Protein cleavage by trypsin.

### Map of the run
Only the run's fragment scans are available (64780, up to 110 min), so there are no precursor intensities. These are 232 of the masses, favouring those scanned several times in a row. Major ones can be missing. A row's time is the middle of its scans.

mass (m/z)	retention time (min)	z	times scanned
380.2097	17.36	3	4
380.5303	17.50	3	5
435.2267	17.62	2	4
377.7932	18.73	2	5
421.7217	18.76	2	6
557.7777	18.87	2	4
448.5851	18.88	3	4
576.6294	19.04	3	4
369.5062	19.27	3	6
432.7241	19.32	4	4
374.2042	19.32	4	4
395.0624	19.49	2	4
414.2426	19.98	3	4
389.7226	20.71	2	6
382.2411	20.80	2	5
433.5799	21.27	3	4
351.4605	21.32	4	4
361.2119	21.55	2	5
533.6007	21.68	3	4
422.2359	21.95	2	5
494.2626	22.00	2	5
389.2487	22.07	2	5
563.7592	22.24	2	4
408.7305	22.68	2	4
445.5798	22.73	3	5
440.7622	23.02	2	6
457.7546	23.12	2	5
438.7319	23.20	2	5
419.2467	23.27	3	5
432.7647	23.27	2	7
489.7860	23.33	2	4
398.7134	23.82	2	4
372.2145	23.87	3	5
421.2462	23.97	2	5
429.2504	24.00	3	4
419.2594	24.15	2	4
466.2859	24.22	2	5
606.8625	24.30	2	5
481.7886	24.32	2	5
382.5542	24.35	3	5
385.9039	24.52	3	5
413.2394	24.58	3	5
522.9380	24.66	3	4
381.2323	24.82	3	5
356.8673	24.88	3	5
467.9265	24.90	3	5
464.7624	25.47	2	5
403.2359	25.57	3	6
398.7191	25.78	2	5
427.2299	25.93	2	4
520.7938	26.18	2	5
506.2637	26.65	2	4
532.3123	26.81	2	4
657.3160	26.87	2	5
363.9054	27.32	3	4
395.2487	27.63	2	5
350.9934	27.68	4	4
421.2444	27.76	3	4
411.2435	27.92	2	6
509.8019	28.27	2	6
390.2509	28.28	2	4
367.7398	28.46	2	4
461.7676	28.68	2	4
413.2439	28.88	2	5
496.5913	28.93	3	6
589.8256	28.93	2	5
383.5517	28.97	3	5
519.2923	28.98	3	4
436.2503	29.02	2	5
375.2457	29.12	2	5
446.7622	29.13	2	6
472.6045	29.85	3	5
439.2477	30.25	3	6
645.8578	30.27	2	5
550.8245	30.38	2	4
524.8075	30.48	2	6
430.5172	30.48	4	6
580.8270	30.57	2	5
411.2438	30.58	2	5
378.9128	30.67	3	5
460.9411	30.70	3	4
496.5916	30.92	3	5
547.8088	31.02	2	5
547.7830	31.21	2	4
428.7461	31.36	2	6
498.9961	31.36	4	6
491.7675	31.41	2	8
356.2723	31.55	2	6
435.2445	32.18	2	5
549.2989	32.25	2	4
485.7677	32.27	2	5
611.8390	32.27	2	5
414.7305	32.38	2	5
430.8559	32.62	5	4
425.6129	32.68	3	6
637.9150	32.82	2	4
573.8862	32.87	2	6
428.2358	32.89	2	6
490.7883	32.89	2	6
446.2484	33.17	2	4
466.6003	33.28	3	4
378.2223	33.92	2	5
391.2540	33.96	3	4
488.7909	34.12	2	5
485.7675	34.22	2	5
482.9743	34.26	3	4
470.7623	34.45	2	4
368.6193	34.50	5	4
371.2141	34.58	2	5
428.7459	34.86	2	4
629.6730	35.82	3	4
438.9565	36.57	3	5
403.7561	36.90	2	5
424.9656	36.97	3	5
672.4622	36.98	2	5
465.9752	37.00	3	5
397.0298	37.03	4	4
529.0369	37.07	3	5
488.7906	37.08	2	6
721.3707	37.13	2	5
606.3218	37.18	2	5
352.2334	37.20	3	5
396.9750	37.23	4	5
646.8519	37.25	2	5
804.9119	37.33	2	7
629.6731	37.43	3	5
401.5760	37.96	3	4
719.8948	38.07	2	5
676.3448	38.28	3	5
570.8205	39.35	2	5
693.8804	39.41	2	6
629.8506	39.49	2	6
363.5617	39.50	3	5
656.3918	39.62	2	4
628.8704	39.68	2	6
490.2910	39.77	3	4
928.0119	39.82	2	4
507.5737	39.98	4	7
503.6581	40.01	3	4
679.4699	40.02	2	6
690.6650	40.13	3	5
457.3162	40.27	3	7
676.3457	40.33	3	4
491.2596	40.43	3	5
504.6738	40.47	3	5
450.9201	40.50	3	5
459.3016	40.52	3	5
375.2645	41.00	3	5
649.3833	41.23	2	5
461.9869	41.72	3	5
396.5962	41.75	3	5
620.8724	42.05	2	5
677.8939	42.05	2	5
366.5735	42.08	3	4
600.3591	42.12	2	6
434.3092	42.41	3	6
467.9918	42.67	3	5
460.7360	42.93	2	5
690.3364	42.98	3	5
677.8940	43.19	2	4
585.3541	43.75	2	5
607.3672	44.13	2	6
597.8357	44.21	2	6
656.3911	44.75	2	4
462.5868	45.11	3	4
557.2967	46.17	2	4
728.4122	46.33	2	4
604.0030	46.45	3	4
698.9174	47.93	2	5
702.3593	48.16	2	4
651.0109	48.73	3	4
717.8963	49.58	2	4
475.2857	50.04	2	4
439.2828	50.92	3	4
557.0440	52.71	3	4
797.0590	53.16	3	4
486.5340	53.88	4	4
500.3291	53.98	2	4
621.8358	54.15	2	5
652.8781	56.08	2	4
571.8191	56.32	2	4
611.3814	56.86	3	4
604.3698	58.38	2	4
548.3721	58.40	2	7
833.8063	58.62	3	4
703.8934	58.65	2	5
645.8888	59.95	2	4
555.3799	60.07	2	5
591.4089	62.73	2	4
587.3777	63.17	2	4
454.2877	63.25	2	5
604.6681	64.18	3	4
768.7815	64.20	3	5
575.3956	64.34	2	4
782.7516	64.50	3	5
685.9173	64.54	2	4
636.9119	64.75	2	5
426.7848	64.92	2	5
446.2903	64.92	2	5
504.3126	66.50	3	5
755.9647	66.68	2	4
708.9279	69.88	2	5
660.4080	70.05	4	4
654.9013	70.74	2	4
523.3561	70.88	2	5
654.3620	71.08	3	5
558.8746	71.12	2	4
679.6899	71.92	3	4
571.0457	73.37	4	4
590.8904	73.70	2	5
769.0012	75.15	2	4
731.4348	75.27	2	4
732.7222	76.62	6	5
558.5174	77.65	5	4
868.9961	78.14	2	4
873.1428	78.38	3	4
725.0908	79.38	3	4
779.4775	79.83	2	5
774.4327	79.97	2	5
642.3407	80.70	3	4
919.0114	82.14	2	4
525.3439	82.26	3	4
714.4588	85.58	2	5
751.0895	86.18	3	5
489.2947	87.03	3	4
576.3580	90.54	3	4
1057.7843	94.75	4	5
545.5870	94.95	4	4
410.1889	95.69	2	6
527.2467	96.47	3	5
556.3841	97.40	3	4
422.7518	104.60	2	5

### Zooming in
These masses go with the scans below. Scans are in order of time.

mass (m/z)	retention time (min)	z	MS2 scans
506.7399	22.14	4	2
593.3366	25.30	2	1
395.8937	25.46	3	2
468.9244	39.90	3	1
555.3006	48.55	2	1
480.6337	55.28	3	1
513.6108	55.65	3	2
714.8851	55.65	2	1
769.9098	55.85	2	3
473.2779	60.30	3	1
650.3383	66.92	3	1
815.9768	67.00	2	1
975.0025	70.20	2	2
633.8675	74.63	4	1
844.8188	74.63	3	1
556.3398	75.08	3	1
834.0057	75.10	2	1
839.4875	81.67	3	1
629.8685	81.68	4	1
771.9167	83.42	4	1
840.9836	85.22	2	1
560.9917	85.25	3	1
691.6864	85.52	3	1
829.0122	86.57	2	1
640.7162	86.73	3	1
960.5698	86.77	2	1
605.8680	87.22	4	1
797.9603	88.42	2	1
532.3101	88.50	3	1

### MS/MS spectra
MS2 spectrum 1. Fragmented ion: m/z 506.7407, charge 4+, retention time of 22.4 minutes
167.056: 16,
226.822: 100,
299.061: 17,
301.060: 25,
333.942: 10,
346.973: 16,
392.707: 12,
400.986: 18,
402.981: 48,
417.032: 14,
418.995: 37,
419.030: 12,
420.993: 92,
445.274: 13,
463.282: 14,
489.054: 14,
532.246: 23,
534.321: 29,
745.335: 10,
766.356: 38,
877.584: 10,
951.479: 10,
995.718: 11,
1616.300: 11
Likeliest peptide: unidentified

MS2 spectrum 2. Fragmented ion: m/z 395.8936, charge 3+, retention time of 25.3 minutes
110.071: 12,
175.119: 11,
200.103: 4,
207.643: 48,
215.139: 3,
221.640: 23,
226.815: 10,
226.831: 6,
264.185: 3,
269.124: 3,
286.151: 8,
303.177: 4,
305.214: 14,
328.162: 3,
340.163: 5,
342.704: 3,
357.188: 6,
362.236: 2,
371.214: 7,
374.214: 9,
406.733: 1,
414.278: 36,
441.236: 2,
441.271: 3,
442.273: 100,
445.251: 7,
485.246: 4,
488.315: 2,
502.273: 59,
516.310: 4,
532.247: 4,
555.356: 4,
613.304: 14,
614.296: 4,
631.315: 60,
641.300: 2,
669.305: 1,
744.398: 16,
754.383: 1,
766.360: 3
Likeliest peptide: (+304.21)-HIEGAAQR (99%)
Matched peaks:
- 442.273: b(1)
- 631.315: y(6)
- 502.273: y(5)
- 414.278: a(1)
- 221.640: b(1)(2+)
- 744.398: y(7)
- 613.304: y(6)-H2O
- 305.214: intact tag
- 110.071: immonium H
- 175.119: y(1)
- 374.214: y(3)
- 286.151: y(2)-NH3
- 445.251: y(4)
- 371.214: b(4)(2+)
- 357.188: y(3)-NH3
- 200.103: int(AQ)
- 303.177: y(2)
- 555.356: b(2)
- 485.246: y(5)-NH3
- 342.704: b(3)(2+)
- 328.162: int(GAAQ)
- 406.733: b(5)(2+)

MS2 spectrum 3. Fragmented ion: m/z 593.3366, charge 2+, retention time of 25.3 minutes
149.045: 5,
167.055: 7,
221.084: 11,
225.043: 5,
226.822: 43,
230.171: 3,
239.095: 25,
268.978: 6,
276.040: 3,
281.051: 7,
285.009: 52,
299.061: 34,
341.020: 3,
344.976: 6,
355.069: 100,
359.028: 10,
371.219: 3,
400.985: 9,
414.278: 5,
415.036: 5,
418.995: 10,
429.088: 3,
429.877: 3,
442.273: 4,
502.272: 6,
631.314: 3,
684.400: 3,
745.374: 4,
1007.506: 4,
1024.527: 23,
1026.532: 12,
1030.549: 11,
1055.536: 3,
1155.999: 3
Same neutral mass as scan 2, in a different charge state and at about the same time. Recurring here: that scan's b(1), y(5) and y(6).
Likeliest peptide: (+304.21)-HIEGAAQR (90%)
Matched peaks:
- 502.272: y(5)
- 414.278: a(1)
- 442.273: b(1)
- 631.314: y(6)
- 684.400: b(3)

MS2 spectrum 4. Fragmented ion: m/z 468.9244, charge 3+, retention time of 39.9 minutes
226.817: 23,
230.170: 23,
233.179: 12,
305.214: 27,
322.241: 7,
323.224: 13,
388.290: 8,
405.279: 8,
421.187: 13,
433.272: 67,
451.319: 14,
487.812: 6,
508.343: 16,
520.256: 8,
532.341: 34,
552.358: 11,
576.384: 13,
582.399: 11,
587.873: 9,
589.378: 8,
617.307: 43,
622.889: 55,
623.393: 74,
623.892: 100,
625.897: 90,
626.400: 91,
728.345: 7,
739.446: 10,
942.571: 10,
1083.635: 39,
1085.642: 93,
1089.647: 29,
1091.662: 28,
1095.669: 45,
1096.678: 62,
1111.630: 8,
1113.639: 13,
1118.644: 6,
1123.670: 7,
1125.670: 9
Likeliest peptide: (+304.21)-QVQQPVMDR (99%)
Matched peaks:
- 433.272: b(1)
- 617.307: y(5)
- 532.341: b(2)
- 305.214: intact tag
- 421.187: y(3)
- 405.279: a(1)
- 520.256: y(4)
- 728.345: y(6)-NH3

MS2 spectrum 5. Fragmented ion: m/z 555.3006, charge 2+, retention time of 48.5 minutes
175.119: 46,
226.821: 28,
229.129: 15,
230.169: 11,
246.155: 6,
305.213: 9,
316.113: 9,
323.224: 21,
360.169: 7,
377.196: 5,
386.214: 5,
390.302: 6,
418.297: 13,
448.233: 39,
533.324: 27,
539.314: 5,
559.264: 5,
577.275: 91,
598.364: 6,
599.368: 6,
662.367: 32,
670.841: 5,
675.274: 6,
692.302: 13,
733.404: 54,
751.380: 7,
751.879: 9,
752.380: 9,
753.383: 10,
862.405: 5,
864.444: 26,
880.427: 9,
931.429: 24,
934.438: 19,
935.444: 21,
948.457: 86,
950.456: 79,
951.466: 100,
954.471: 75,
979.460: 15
Likeliest peptide: (+304.21)-LDEAMAR (99%)
Matched peaks:
- 577.275: y(5)
- 733.404: b(4)
- 175.119: y(1)
- 448.233: y(4)
- 662.367: b(3)
- 533.324: b(2)
- 864.444: b(5)
- 229.129: y(2)-NH3
- 692.302: y(6)
- 418.297: b(1)
- 316.113: int(DEA)
- 305.213: intact tag
- 360.169: y(3)-NH3
- 675.274: y(6)-NH3
- 246.155: y(2)
- 390.302: a(1)
- 377.196: y(3)
- 559.264: y(5)-H2O

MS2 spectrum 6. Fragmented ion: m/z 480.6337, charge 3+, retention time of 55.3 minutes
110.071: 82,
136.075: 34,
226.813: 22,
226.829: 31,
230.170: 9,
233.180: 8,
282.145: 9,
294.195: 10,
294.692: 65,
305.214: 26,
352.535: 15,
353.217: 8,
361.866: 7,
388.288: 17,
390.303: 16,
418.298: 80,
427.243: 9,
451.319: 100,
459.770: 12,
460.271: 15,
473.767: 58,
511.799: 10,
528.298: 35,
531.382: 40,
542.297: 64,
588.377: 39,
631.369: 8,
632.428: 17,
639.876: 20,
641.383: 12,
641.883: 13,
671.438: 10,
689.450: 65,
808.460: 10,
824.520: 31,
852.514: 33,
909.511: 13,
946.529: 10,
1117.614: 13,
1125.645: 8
Likeliest peptide: (+304.21)-LITGYHK(+304.21) (99%)
Matched peaks:
- 451.319: y(1)
- 110.071: immonium H
- 418.298: b(1)
- 689.450: b(4)
- 294.692: y(2)(2+)
- 531.382: b(2)
- 588.377: y(2)
- 136.075: immonium Y
- 852.514: b(5)
- 824.520: a(5)
- 305.214: intact tag
- 632.428: b(3)
- 390.303: a(1)
- 909.511: y(5)
- 808.460: y(4)
- 511.799: y(6)(2+)
- 671.438: b(4)-H2O

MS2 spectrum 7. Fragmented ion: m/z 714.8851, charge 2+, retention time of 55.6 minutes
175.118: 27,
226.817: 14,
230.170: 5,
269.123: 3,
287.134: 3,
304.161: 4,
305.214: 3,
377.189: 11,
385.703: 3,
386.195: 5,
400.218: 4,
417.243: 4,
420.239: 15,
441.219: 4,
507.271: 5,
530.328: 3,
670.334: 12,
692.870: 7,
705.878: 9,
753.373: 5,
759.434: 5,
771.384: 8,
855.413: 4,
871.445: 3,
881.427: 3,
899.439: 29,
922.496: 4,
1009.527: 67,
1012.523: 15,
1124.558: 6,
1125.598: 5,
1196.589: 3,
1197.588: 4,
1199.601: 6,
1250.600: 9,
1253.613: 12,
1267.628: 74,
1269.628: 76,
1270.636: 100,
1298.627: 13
Likeliest peptide: (+304.21)-DSYTQIIER (99%)
Matched peaks:
- 1009.527: y(8)
- 899.439: b(5)
- 175.118: y(1)
- 1012.523: b(6)
- 420.239: b(1)
- 670.334: b(3)
- 705.878: precursor-H2O(2+)
- 771.384: b(4)
- 507.271: b(2)
- 753.373: b(4)-H2O
- 759.434: y(6)
- 1125.598: b(7)
- 922.496: y(7)
- 304.161: y(2)
- 417.243: y(3)
- 400.218: y(3)-NH3
- 305.214: intact tag
- 287.134: y(2)-NH3
- 881.427: b(5)-H2O
- 871.445: a(5)
- 530.328: y(4)

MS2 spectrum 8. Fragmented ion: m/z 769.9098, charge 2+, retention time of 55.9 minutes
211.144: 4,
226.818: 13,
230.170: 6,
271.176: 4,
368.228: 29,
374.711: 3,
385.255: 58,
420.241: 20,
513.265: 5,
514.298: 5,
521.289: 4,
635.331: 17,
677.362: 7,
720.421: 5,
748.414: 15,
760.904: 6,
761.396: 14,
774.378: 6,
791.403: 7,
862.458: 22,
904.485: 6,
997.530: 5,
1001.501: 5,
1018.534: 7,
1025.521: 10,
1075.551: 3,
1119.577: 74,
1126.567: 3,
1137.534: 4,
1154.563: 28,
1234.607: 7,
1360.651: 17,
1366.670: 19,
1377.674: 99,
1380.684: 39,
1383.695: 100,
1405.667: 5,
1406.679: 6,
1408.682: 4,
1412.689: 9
Likeliest peptide: (+304.21)-DTNLNYEPLR (99%)
Matched peaks:
- 1119.577: y(9)
- 385.255: y(3)
- 368.228: y(3)-NH3
- 1154.563: b(7)
- 862.458: b(5)
- 420.241: b(1)
- 635.331: b(3)
- 748.414: b(4)
- 761.396: precursor-NH3(2+)
- 1025.521: b(6)
- 677.362: y(5)
- 791.403: y(6)
- 1018.534: y(8)
- 904.485: y(7)
- 774.378: y(6)-NH3
- 760.904: precursor-H2O(2+)
- 1001.501: y(8)-NH3
- 514.298: y(4)
- 997.530: a(6)
- 720.421: a(4)
- 271.176: y(2)-NH3
- 211.144: int(PL)
- 1137.534: b(7)-NH3
- 521.289: b(2)
- 1126.567: a(7)

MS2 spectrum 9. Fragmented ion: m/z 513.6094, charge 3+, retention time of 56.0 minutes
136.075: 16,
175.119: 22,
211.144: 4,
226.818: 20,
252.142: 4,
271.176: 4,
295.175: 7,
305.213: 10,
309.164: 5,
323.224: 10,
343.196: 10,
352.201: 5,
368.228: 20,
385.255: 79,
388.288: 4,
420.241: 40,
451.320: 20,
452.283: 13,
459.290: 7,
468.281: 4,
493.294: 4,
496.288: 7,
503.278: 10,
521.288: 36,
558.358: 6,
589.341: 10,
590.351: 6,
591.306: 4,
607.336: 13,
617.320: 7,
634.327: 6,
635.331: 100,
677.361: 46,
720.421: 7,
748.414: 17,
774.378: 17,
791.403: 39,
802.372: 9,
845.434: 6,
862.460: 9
The same neutral mass as scan 8, at another charge and at about the same time. Shared peaks include scan 8's b(1), b(2), b(3), b(4), b(5), y(3), y(5) and y(6).
Likeliest peptide: (+304.21)-DTNLNYEPLR (99%)
Matched peaks:
- 635.331: b(3)
- 385.255: y(3)
- 677.361: y(5)
- 420.241: b(1)
- 791.403: y(6)
- 521.288: b(2)
- 175.119: y(1)
- 368.228: y(3)-NH3
- 774.378: y(6)-NH3
- 748.414: b(4)
- 136.075: immonium Y
- 607.336: a(3)
- 305.213: intact tag
- 503.278: b(2)-H2O
- 862.460: b(5)
- 720.421: a(4)
- 617.320: b(3)-H2O
- 496.288: y(4)-H2O
- 845.434: b(5)-NH3
- 271.176: y(2)-NH3
- 493.294: a(2)
- 211.144: int(PL)

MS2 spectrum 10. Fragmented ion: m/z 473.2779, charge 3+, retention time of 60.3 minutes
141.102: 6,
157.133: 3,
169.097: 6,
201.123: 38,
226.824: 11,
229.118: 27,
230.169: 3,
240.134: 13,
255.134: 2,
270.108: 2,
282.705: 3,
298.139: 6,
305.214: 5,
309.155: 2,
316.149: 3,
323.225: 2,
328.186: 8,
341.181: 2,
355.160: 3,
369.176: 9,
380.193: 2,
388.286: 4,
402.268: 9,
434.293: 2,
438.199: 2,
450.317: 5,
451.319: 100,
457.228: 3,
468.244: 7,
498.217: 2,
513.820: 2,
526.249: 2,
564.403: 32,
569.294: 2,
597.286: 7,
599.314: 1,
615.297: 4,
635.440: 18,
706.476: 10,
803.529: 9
Likeliest peptide: DLVESAPAALK(+304.21) (99%)
Matched peaks:
- 451.319: y(1)
- 201.123: a(2)
- 564.403: y(2)
- 229.118: b(2)
- 635.440: y(3)
- 240.134: int(APA)
- 706.476: y(4)
- 803.529: y(5)
- 402.268: y(5)(2+)
- 328.186: b(3)
- 597.286: b(6)-H2O
- 169.097: int(AP)
- 298.139: int(VES-H2O)
- 141.102: int(AP-CO)
- 305.214: intact tag
- 615.297: b(6)
- 316.149: int(VES)
- 282.705: y(2)(2+)
- 457.228: b(4)
- 526.249: b(5)-H2O
- 434.293: y(1)-NH3

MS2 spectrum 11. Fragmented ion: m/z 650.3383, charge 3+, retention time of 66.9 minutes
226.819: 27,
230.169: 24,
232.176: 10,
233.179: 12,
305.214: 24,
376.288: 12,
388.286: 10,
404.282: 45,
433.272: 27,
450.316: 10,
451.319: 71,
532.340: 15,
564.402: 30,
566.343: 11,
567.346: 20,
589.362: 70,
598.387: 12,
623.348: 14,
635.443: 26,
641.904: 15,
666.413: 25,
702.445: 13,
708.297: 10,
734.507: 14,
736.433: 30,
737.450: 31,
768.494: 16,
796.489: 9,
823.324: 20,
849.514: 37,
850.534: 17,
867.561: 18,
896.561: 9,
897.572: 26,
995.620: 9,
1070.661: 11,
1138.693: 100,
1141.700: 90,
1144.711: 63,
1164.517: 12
Likeliest peptide: (+304.21)-VANPVVELDGDEMTR (90%)
Matched peaks:
- 589.362: b(3)
- 404.282: b(1)
- 305.214: intact tag
- 823.324: y(7)
- 1164.517: y(10)
- 376.288: a(1)
- 708.297: y(6)

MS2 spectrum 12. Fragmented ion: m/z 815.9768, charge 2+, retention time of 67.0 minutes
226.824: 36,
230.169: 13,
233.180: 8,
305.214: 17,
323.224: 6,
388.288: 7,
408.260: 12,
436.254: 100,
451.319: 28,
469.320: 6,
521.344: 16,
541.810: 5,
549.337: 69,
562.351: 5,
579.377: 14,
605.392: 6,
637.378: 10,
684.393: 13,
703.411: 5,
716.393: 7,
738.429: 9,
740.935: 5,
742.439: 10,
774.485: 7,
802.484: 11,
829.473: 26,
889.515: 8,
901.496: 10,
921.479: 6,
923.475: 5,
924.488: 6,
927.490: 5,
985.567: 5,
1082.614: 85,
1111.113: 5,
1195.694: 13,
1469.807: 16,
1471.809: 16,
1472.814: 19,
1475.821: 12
Likeliest peptide: (+304.21)-MIPGVSYQK(+304.21) (99%)
Matched peaks:
- 436.254: b(1)
- 1082.614: y(7)
- 549.337: b(2)
- 451.319: y(1)
- 829.473: y(4)
- 305.214: intact tag
- 521.344: a(2)
- 579.377: y(2)
- 1195.694: y(8)
- 408.260: a(1)
- 802.484: b(5)
- 742.439: y(3)
- 889.515: b(6)
- 774.485: a(5)
- 562.351: y(2)-NH3
- 703.411: b(4)
- 541.810: y(7)(2+)
- 985.567: y(6)

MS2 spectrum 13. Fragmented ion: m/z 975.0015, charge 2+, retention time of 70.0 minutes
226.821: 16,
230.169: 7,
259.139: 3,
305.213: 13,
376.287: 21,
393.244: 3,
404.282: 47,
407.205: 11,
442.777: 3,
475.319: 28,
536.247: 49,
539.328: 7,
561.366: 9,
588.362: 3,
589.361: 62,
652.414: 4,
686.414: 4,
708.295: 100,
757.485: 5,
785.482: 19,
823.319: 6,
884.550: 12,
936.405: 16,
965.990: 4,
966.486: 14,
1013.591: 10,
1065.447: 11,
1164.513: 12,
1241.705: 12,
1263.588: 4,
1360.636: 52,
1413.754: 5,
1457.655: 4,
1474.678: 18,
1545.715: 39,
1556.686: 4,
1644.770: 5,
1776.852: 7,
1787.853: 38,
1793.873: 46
The same neutral mass as scan 11, in a different charge state, but 3 min later. The peaks in common include scan 11's b(1), b(3), y(6), y(7) and y(10).
Likeliest peptide: (+304.21)-VANPVVELDGDEMTR (99%)
Matched peaks:
- 708.295: y(6)
- 589.361: b(3)
- 1360.636: y(12)
- 536.247: y(4)
- 404.282: b(1)
- 1545.715: y(14)
- 475.319: b(2)
- 376.287: a(1)
- 785.482: b(5)
- 1474.678: y(13)
- 936.405: y(8)
- 966.486: precursor-NH3(2+)
- 305.213: intact tag
- 1164.513: y(10)
- 884.550: b(6)
- 1241.705: b(9)
- 1065.447: y(9)
- 407.205: y(3)
- 1013.591: b(7)
- 561.366: a(3)
- 823.319: y(7)
- 1413.754: b(11)
- 757.485: a(5)
- 1263.588: y(11)
- 686.414: b(4)
- 965.990: precursor-H2O(2+)
- 1457.655: y(13)-NH3
- 259.139: y(2)-NH3

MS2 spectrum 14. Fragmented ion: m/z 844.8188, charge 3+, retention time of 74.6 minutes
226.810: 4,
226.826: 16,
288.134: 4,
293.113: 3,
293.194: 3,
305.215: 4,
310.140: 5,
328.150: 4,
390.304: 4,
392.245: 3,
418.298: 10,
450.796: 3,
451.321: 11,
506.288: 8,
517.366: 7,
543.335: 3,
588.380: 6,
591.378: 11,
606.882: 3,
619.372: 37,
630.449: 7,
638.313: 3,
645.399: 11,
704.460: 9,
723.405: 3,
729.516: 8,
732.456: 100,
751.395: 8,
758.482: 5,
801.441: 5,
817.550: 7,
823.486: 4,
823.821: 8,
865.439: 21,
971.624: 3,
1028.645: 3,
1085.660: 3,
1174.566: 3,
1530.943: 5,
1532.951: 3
Likeliest peptide: (+304.21)-IVIVGGGAGGLEM(+15.99)ATQLGHK(+304.21) (99%)
Matched peaks:
- 865.439: y(15)-NH3(2+)
- 451.321: y(1)
- 645.399: y(3)
- 418.298: b(1)
- 729.516: b(4)
- 823.821: precursor-CH4SO(3+) 13C
- 630.449: b(3)
- 517.366: b(2)
- 588.380: y(2)
- 758.482: y(4)
- 823.486: precursor-CH4SO(3+)
- 305.215: intact tag
- 390.304: a(1)
- 971.624: b(8)
- 1085.660: b(10)
- 1028.645: b(9)

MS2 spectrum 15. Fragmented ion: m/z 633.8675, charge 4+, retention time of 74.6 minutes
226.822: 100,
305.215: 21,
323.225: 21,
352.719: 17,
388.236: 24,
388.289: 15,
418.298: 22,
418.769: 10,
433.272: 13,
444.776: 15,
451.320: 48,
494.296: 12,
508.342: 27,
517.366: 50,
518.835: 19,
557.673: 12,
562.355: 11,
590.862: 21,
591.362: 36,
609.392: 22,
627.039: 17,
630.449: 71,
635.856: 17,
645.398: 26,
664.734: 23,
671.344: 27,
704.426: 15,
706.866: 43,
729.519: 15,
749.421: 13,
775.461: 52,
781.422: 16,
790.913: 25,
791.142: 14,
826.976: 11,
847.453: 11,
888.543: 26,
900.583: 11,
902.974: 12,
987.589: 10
Same neutral mass as scan 14, at another charge and at about the same time. Recurring here: that scan's b(1), b(2), b(3), b(4), y(1) and y(3).
Likeliest peptide: (+304.21)-IVIVGGGAGGLEM(+15.99)ATQLGHK(+304.21) (90%)
Matched peaks:
- 630.449: b(3)
- 517.366: b(2)
- 451.320: y(1)
- 645.398: y(3)
- 418.298: b(1)
- 305.215: intact tag
- 781.422: y(12)(2+)
- 729.519: b(4)
- 749.421: y(12)-CH4SO(2+)
- 494.296: y(6)(2+)
- 900.583: b(7)
- 987.589: y(6)

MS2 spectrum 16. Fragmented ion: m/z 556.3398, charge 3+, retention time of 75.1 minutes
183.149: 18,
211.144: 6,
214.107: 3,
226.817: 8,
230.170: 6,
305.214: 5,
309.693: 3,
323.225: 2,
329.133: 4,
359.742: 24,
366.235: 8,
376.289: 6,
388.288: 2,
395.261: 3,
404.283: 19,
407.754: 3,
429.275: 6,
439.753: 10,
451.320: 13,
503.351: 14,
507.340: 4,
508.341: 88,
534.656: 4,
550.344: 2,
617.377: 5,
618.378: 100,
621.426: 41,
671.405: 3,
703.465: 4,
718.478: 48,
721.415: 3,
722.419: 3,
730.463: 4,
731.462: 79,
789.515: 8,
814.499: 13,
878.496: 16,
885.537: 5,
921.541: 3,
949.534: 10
Likeliest peptide: (+304.21)-VVDLM(+15.99)APLGK(+304.21) (99%)
Matched peaks:
- 618.378: b(3)
- 508.341: y(2)
- 731.462: b(4)
- 718.478: y(4)
- 621.426: y(3)
- 359.742: y(4)(2+)
- 404.283: b(1)
- 183.149: int(PL-CO)
- 878.496: b(5)
- 503.351: b(2)
- 451.320: y(1)
- 814.499: b(5)-CH4SO
- 949.534: b(6)
- 789.515: y(5)
- 211.144: int(PL)
- 376.289: a(1)
- 885.537: b(6)-CH4SO
- 305.214: intact tag
- 703.465: a(4)
- 395.261: y(5)(2+)
- 921.541: a(6)

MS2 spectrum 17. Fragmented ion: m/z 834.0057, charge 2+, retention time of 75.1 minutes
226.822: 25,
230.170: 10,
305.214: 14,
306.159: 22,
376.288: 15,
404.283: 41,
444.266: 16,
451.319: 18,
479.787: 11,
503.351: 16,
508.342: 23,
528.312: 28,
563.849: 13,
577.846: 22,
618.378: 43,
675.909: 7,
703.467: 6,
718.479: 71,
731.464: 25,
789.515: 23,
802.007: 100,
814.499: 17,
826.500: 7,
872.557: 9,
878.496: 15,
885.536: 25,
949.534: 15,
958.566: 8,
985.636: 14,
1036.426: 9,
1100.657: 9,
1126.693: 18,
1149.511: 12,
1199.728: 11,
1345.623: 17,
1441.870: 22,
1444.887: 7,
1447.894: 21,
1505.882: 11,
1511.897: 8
The same neutral mass as scan 16, in a different charge state and at about the same time. The peaks in common include that scan's b(3), b(4), b(5), b(6), y(1), y(2), y(4) and y(5).
Likeliest peptide: (+304.21)-VVDLM(+15.99)APLGK(+304.21) (99%)
Matched peaks:
- 802.007: precursor-CH4SO(2+)
- 718.479: y(4)
- 618.378: b(3)
- 404.283: b(1)
- 885.536: b(6)-CH4SO
- 731.464: b(4)
- 508.342: y(2)
- 789.515: y(5)
- 451.319: y(1)
- 814.499: b(5)-CH4SO
- 503.351: b(2)
- 878.496: b(5)
- 949.534: b(6)
- 376.288: a(1)
- 985.636: y(7)-CH4SO
- 305.214: intact tag
- 1199.728: y(9)-CH4SO
- 872.557: y(6)-CH4SO
- 1100.657: y(8)-CH4SO
- 703.467: a(4)
Probably mixed in: (+304.21)-RISPEAPVPVLEVEEEDMR (3+, m/z 833.77): y(2) 306.159, b(6) 958.566, y(8) 1036.426, y(9) 1149.511, y(11) 1345.623

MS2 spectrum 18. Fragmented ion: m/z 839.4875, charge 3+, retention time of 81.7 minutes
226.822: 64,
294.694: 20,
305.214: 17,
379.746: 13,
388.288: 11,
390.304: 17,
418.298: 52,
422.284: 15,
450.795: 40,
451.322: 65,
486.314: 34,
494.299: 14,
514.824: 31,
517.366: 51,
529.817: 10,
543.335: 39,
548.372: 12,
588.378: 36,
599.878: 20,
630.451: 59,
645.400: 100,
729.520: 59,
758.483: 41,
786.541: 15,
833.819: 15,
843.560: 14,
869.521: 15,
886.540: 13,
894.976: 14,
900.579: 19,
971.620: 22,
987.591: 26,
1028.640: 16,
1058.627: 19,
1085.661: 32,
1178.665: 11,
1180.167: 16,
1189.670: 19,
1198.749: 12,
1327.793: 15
Compared with scan 14, this peptide measures about 15.99 Da lighter. The peaks in common include that scan's b(4), b(8), b(9), b(10), y(1), y(2), y(3) and y(4).
Likeliest peptide: (+304.21)-IVIVGGGAGGLEMATQLGHK(+304.21) (99%)
Matched peaks:
- 645.400: y(3)
- 451.322: y(1)
- 630.451: b(3)
- 729.520: b(4)
- 418.298: b(1)
- 517.366: b(2)
- 758.483: y(4)
- 588.378: y(2)
- 1085.661: b(10)
- 987.591: y(6)
- 971.620: b(8)
- 294.694: y(2)(2+)
- 900.579: b(7)
- 1058.627: y(7)
- 1189.670: y(8)
- 390.304: a(1)
- 305.214: intact tag
- 1028.640: b(9)
- 1327.793: b(12)
- 869.521: y(5)-NH3
- 786.541: b(5)
- 833.819: precursor-NH3(3+)
- 843.560: b(6)
- 494.299: y(6)(2+)
- 379.746: y(4)(2+)
- 886.540: y(5)
- 1198.749: b(11)
- 529.817: y(7)(2+)

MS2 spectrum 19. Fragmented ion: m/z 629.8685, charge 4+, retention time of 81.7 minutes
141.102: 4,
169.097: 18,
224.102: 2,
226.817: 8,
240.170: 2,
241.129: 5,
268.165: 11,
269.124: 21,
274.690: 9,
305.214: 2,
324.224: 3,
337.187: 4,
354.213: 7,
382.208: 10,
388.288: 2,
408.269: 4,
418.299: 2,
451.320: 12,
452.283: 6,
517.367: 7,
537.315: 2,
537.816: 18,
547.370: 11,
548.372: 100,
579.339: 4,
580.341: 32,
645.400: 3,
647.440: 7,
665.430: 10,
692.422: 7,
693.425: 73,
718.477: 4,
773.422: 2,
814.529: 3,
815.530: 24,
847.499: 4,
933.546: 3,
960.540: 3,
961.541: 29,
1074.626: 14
The same neutral mass as scan 18, in a different charge state and at about the same time. The peaks in common include scan 18's b(1), b(2), y(1) and y(3).
Likeliest peptide: (+304.21)-IVIVGGGAGGLEMATQLGHK(+304.21) (90%)
Matched peaks:
- 451.320: y(1)
- 517.367: b(2)
- 645.400: y(3)
- 305.214: intact tag
- 418.299: b(1)
- 773.422: y(12)(2+)
Probably mixed in: (+304.21)-FQIPGNIPAVPK(+304.21) (3+, m/z 630.39): y(2) 548.372, b(2) 580.341, y(3) 647.440, b(3) 693.425, y(4) 718.477, y(5) 815.530, b(5) 847.499, b(6) 961.541, b(7) 1074.626

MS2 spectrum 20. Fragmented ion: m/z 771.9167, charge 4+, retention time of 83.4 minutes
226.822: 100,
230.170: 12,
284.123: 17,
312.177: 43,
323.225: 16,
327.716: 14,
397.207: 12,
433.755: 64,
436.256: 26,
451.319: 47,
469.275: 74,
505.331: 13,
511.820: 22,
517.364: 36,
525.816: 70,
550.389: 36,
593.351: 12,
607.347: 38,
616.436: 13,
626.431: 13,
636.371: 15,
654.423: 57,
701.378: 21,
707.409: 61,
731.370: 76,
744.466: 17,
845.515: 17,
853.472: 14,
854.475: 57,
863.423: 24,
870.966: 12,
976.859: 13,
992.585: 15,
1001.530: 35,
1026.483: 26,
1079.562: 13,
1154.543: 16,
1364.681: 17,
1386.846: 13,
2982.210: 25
Likeliest peptide: (+304.21)-LVHPDALYMGVGGTYDVFTGHVK(+304.21) (99%)
Matched peaks:
- 469.275: b(6)(2+)
- 525.816: b(7)(2+)
- 433.755: b(5)(2+)
- 654.423: b(3)
- 451.319: y(1)
- 607.347: b(8)(2+)
- 517.364: b(2)
- 550.389: y(2)
- 701.378: b(10)(2+)
- 845.515: y(5)
- 744.466: y(4)
- 284.123: int(PDA)
- 992.585: y(6)
- 327.716: b(3)(2+)
- 626.431: a(3)
- 397.207: int(PDAL)
- 870.966: y(14)(2+)
Probably mixed in: (+304.21)-SLMAFPPLQYTGSPSTASR (3+, m/z 772.40): b(2) 505.331, b(3) 636.371, b(4) 707.409, b(5) 854.475, y(9) 863.423, y(10) 1026.483, y(11) 1154.543, y(13) 1364.681

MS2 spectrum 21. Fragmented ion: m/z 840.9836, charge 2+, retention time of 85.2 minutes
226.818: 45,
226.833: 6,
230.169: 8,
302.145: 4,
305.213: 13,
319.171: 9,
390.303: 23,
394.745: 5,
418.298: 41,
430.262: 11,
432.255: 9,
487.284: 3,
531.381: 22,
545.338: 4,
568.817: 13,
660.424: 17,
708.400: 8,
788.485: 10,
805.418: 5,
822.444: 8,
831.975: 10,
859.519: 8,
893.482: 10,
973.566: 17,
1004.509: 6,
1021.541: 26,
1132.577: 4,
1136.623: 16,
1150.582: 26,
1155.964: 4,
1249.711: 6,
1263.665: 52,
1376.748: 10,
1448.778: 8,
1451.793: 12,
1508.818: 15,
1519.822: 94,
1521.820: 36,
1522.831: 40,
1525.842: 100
Likeliest peptide: (+304.21)-ILEQANYILSGR (99%)
Matched peaks:
- 1263.665: y(11)
- 418.298: b(1)
- 1021.541: y(9)
- 1150.582: y(10)
- 390.303: a(1)
- 531.381: b(2)
- 973.566: b(6)
- 660.424: b(3)
- 1136.623: b(7)
- 305.213: intact tag
- 788.485: b(4)
- 831.975: precursor-H2O(2+)
- 893.482: y(8)
- 432.255: y(4)
- 319.171: y(3)
- 859.519: b(5)
- 708.400: y(6)
- 822.444: y(7)
- 1249.711: b(8)
- 1004.509: y(9)-NH3
- 805.418: y(7)-NH3
- 545.338: y(5)
- 302.145: y(3)-NH3
- 1132.577: y(10)-H2O

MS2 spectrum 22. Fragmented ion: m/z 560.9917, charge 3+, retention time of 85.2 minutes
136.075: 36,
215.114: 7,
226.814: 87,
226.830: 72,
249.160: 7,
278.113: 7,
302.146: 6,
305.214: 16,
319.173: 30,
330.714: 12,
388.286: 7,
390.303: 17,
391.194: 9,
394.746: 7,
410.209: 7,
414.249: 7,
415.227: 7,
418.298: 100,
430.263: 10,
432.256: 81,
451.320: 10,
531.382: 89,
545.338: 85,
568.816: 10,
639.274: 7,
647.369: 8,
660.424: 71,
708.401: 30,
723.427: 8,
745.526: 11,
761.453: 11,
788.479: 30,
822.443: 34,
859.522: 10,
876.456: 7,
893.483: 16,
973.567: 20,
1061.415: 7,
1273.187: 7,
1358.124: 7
Same neutral mass as scan 21, in a different charge state and at about the same time. The peaks in common include that scan's b(5), b(6), y(3), y(4), y(5), y(6), y(7) and y(8).
Likeliest peptide: (+304.21)-ILEQANYILSGR (99%)
Matched peaks:
- 418.298: b(1)
- 531.382: b(2)
- 545.338: y(5)
- 432.256: y(4)
- 660.424: b(3)
- 136.075: immonium Y
- 822.443: y(7)
- 708.401: y(6)
- 319.173: y(3)
- 788.479: b(4)
- 973.567: b(6)
- 390.303: a(1)
- 893.483: y(8)
- 305.214: intact tag
- 859.522: b(5)
- 391.194: int(NYI)
- 876.456: y(8)-NH3
- 415.227: y(4)-NH3
- 215.114: y(2)-NH3
- 414.249: y(4)-H2O
- 278.113: int(NY)
- 302.146: y(3)-NH3

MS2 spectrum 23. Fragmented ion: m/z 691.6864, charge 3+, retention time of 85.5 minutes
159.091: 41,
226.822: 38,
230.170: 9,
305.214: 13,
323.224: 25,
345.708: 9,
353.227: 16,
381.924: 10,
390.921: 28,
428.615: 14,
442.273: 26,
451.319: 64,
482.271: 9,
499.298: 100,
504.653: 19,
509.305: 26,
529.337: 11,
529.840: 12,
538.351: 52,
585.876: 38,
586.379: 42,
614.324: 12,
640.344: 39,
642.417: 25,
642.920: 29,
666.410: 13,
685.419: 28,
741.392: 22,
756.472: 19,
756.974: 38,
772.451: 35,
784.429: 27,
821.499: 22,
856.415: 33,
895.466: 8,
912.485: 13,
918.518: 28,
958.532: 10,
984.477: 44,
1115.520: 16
Likeliest peptide: (+304.21)-GFMTDQMWSFSK(+304.21) (99%)
Matched peaks:
- 451.319: y(1)
- 538.351: y(2)
- 984.477: b(6)
- 159.091: immonium W
- 640.344: b(3)
- 772.451: y(4)
- 856.415: b(5)
- 685.419: y(3)
- 509.305: b(2)
- 741.392: b(4)
- 1115.520: b(7)
- 305.214: intact tag
- 958.532: y(5)

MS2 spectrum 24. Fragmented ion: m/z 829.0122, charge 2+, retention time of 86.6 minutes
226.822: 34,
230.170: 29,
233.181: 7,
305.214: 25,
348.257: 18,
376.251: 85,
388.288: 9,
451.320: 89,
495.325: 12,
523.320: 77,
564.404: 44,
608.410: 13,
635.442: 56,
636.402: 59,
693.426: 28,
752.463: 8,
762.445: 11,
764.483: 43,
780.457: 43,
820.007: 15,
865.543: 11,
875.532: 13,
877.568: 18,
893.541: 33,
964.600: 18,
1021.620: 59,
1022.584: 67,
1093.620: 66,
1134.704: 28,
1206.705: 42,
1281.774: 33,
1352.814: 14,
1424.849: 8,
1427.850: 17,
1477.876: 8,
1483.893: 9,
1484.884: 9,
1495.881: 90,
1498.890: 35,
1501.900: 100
Likeliest peptide: (+304.21)-AFLGSLEALK(+304.21) (99%)
Matched peaks:
- 451.320: y(1)
- 376.251: b(1)
- 523.320: b(2)
- 1022.584: b(7)
- 1093.620: b(8)
- 636.402: b(3)
- 1021.620: y(7)
- 635.442: y(3)
- 564.404: y(2)
- 764.483: y(4)
- 780.457: b(5)
- 1206.705: b(9)
- 1281.774: y(9)
- 893.541: b(6)
- 693.426: b(4)
- 1134.704: y(8)
- 305.214: intact tag
- 348.257: a(1)
- 877.568: y(5)
- 964.600: y(6)
- 820.007: precursor-H2O(2+)
- 608.410: a(3)
- 875.532: b(6)-H2O
- 495.325: a(2)
- 762.445: b(5)-H2O
- 865.543: a(6)
- 752.463: a(5)

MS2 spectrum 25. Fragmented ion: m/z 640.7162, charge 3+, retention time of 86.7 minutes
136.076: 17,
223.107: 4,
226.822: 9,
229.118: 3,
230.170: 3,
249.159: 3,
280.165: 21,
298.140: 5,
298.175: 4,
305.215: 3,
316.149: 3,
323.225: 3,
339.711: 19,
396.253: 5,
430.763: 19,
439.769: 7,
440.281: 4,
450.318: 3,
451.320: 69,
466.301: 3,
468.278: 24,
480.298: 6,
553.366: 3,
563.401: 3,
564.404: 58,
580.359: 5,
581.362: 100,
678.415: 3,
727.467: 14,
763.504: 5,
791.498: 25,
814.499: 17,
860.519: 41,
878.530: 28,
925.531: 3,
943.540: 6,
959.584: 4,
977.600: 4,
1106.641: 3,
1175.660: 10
Likeliest peptide: (+304.21)-YLPLSVESYIK(+304.21) (99%)
Matched peaks:
- 581.362: b(2)
- 451.320: y(1)
- 564.404: y(2)
- 860.519: b(5)-H2O
- 878.530: b(5)
- 791.498: b(4)
- 468.278: b(1)
- 280.165: int(PLS-H2O)
- 814.499: y(4)
- 136.076: immonium Y
- 727.467: y(3)
- 1175.660: b(8)-H2O
- 943.540: y(5)
- 763.504: a(4)
- 298.140: int(SVE-H2O)
- 977.600: b(6)
- 298.175: int(PLS)
- 440.281: a(1)
- 959.584: b(6)-H2O
- 305.215: intact tag
- 316.149: int(SVE)
- 553.366: a(2)
- 925.531: y(5)-H2O
- 229.118: int(VE)
- 678.415: b(3)
- 1106.641: b(7)

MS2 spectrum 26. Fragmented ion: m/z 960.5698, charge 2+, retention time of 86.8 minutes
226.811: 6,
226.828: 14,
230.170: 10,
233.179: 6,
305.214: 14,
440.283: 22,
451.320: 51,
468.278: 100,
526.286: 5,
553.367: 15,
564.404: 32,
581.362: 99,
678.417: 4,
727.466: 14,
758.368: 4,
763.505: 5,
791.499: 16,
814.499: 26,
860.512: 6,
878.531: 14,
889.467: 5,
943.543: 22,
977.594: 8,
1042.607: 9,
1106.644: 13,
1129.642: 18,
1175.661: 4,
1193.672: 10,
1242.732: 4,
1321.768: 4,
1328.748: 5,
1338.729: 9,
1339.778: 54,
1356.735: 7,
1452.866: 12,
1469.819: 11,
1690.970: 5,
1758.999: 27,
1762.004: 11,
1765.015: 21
Same neutral mass as scan 25, at another charge and at about the same time. Shared peaks include that scan's b(5), b(6), b(7), y(1), y(2), y(3), y(4) and y(5).
Likeliest peptide: (+304.21)-YLPLSVESYIK(+304.21) (99%)
Matched peaks:
- 468.278: b(1)
- 581.362: b(2)
- 1339.778: y(9)
- 451.320: y(1)
- 564.404: y(2)
- 814.499: y(4)
- 440.283: a(1)
- 943.543: y(5)
- 1129.642: y(7)
- 791.499: b(4)
- 553.367: a(2)
- 727.466: y(3)
- 305.214: intact tag
- 878.531: b(5)
- 1106.644: b(7)
- 1452.866: y(10)
- 1469.819: b(10)
- 1193.672: b(8)
- 1338.729: b(9)-H2O
- 1042.607: y(6)
- 977.594: b(6)
- 1356.735: b(9)
- 860.512: b(5)-H2O
- 763.505: a(4)
- 526.286: int(PLSVE)
- 1328.748: a(9)
- 678.417: b(3)
- 1321.768: y(9)-H2O
- 1242.732: y(8)
- 1175.661: b(8)-H2O

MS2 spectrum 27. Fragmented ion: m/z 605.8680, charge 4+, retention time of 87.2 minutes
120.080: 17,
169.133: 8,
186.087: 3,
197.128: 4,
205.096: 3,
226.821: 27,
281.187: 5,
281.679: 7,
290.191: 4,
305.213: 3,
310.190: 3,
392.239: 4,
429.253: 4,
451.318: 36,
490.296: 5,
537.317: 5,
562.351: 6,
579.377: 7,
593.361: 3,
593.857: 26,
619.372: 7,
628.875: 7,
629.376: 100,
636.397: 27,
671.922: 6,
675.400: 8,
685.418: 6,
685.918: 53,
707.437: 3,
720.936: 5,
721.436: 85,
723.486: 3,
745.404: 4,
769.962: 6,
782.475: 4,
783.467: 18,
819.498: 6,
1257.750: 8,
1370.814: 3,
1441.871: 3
Likeliest peptide: (+304.21)-QLREELLAIAPVFGQK(+304.21) (99%)
Matched peaks:
- 629.376: b(8)(2+)
- 721.436: b(10)(2+)
- 685.918: b(9)(2+)
- 451.318: y(1)
- 636.397: y(3)
- 593.857: b(7)(2+)
- 783.467: y(4)
- 120.080: immonium F
- 1257.750: b(8)
- 169.133: int(PV-CO)
- 579.377: y(2)
- 281.679: y(2)-NH3(2+)
- 619.372: y(3)-NH3
- 769.962: b(11)(2+)
- 562.351: y(2)-NH3
- 819.498: b(12)(2+)
- 490.296: y(6)(2+)
- 537.317: b(6)(2+)
- 197.128: int(PV)
- 290.191: y(2)(2+)
- 392.239: y(4)(2+)
- 186.087: int(GQ)
- 1370.814: b(9)
- 305.213: intact tag
- 310.190: y(3)-NH3(2+)
- 1441.871: b(10)
- 205.096: int(FG)

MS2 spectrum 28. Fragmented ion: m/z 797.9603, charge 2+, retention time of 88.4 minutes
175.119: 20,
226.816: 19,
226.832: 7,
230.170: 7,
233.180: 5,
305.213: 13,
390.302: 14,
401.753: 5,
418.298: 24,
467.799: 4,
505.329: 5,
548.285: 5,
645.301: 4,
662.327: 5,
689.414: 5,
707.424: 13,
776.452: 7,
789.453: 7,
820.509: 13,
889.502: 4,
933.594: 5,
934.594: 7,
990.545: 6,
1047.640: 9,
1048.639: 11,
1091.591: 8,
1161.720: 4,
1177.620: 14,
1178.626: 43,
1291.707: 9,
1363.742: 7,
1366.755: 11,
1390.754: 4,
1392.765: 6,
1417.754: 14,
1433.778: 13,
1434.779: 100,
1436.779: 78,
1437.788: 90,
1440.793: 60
Likeliest peptide: (+304.21)-ISTTLLNLMER (99%)
Matched peaks:
- 418.298: b(1)
- 175.119: y(1)
- 390.302: a(1)
- 1177.620: y(10)
- 820.509: b(5)
- 305.213: intact tag
- 707.424: b(4)
- 1048.639: b(7) 13C
- 1047.640: b(7)
- 789.453: precursor-NH3(2+)
- 933.594: b(6)
- 505.329: b(2)
- 689.414: b(4)-H2O
- 548.285: y(4)
- 662.327: y(5)
- 645.301: y(5)-NH3

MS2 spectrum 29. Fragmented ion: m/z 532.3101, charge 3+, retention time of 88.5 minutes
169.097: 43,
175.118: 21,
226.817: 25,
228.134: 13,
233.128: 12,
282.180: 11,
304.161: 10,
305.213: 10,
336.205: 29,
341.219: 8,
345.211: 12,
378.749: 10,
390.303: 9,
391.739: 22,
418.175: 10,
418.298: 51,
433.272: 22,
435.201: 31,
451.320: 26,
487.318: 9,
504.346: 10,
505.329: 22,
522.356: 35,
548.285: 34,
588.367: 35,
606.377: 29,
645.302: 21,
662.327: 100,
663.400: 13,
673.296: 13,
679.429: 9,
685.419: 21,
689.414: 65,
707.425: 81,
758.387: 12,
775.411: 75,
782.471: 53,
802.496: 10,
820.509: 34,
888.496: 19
Same neutral mass as scan 28, at another charge and at about the same time. The peaks in common include scan 28's b(1), b(2), b(4), b(5), y(1), y(4) and y(5).
Likeliest peptide: (+304.21)-ISTTLLNLMER (99%)
Matched peaks:
- 662.327: y(5)
- 707.425: b(4)
- 775.411: y(6)
- 689.414: b(4)-H2O
- 418.298: b(1)
- 588.367: b(3)-H2O
- 820.509: b(5)
- 548.285: y(4)
- 435.201: y(3)
- 606.377: b(3)
- 505.329: b(2)
- 645.302: y(5)-NH3
- 175.118: y(1)
- 888.496: y(7)
- 228.134: int(LN)
- 758.387: y(6)-NH3
- 305.213: intact tag
- 802.496: b(5)-H2O
- 418.175: y(3)-NH3
- 304.161: y(2)
- 390.303: a(1)
- 679.429: a(4)
- 487.318: b(2)-H2O
- 341.219: int(LLN)

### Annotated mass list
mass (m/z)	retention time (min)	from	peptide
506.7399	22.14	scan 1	unknown
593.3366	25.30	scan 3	(+304.21)-HIEGAAQR
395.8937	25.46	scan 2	(+304.21)-HIEGAAQR
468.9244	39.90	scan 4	(+304.21)-QVQQPVMDR
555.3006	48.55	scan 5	(+304.21)-LDEAMAR
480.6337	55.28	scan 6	(+304.21)-LITGYHK(+304.21)
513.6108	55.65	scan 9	(+304.21)-DTNLNYEPLR
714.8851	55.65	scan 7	(+304.21)-DSYTQIIER
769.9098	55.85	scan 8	(+304.21)-DTNLNYEPLR
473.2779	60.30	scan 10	DLVESAPAALK(+304.21)
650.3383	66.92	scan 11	(+304.21)-VANPVVELDGDEMTR
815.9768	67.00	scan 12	(+304.21)-MIPGVSYQK(+304.21)
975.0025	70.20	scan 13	(+304.21)-VANPVVELDGDEMTR
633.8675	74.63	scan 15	(+304.21)-IVIVGGGAGGLEM(+15.99)ATQLGHK(+304.21)
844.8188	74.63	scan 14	(+304.21)-IVIVGGGAGGLEM(+15.99)ATQLGHK(+304.21)
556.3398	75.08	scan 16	(+304.21)-VVDLM(+15.99)APLGK(+304.21)
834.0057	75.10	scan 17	(+304.21)-VVDLM(+15.99)APLGK(+304.21)
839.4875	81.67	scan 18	(+304.21)-IVIVGGGAGGLEMATQLGHK(+304.21)
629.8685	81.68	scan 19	(+304.21)-IVIVGGGAGGLEMATQLGHK(+304.21)
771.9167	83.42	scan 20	(+304.21)-LVHPDALYMGVGGTYDVFTGHVK(+304.21)
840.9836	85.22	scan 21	(+304.21)-ILEQANYILSGR
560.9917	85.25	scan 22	(+304.21)-ILEQANYILSGR
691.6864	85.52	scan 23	(+304.21)-GFMTDQMWSFSK(+304.21)
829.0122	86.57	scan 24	(+304.21)-AFLGSLEALK(+304.21)
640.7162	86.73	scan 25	(+304.21)-YLPLSVESYIK(+304.21)
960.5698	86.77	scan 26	(+304.21)-YLPLSVESYIK(+304.21)
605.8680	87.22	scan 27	(+304.21)-QLREELLAIAPVFGQK(+304.21)
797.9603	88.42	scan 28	(+304.21)-ISTTLLNLMER
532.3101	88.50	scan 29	(+304.21)-ISTTLLNLMER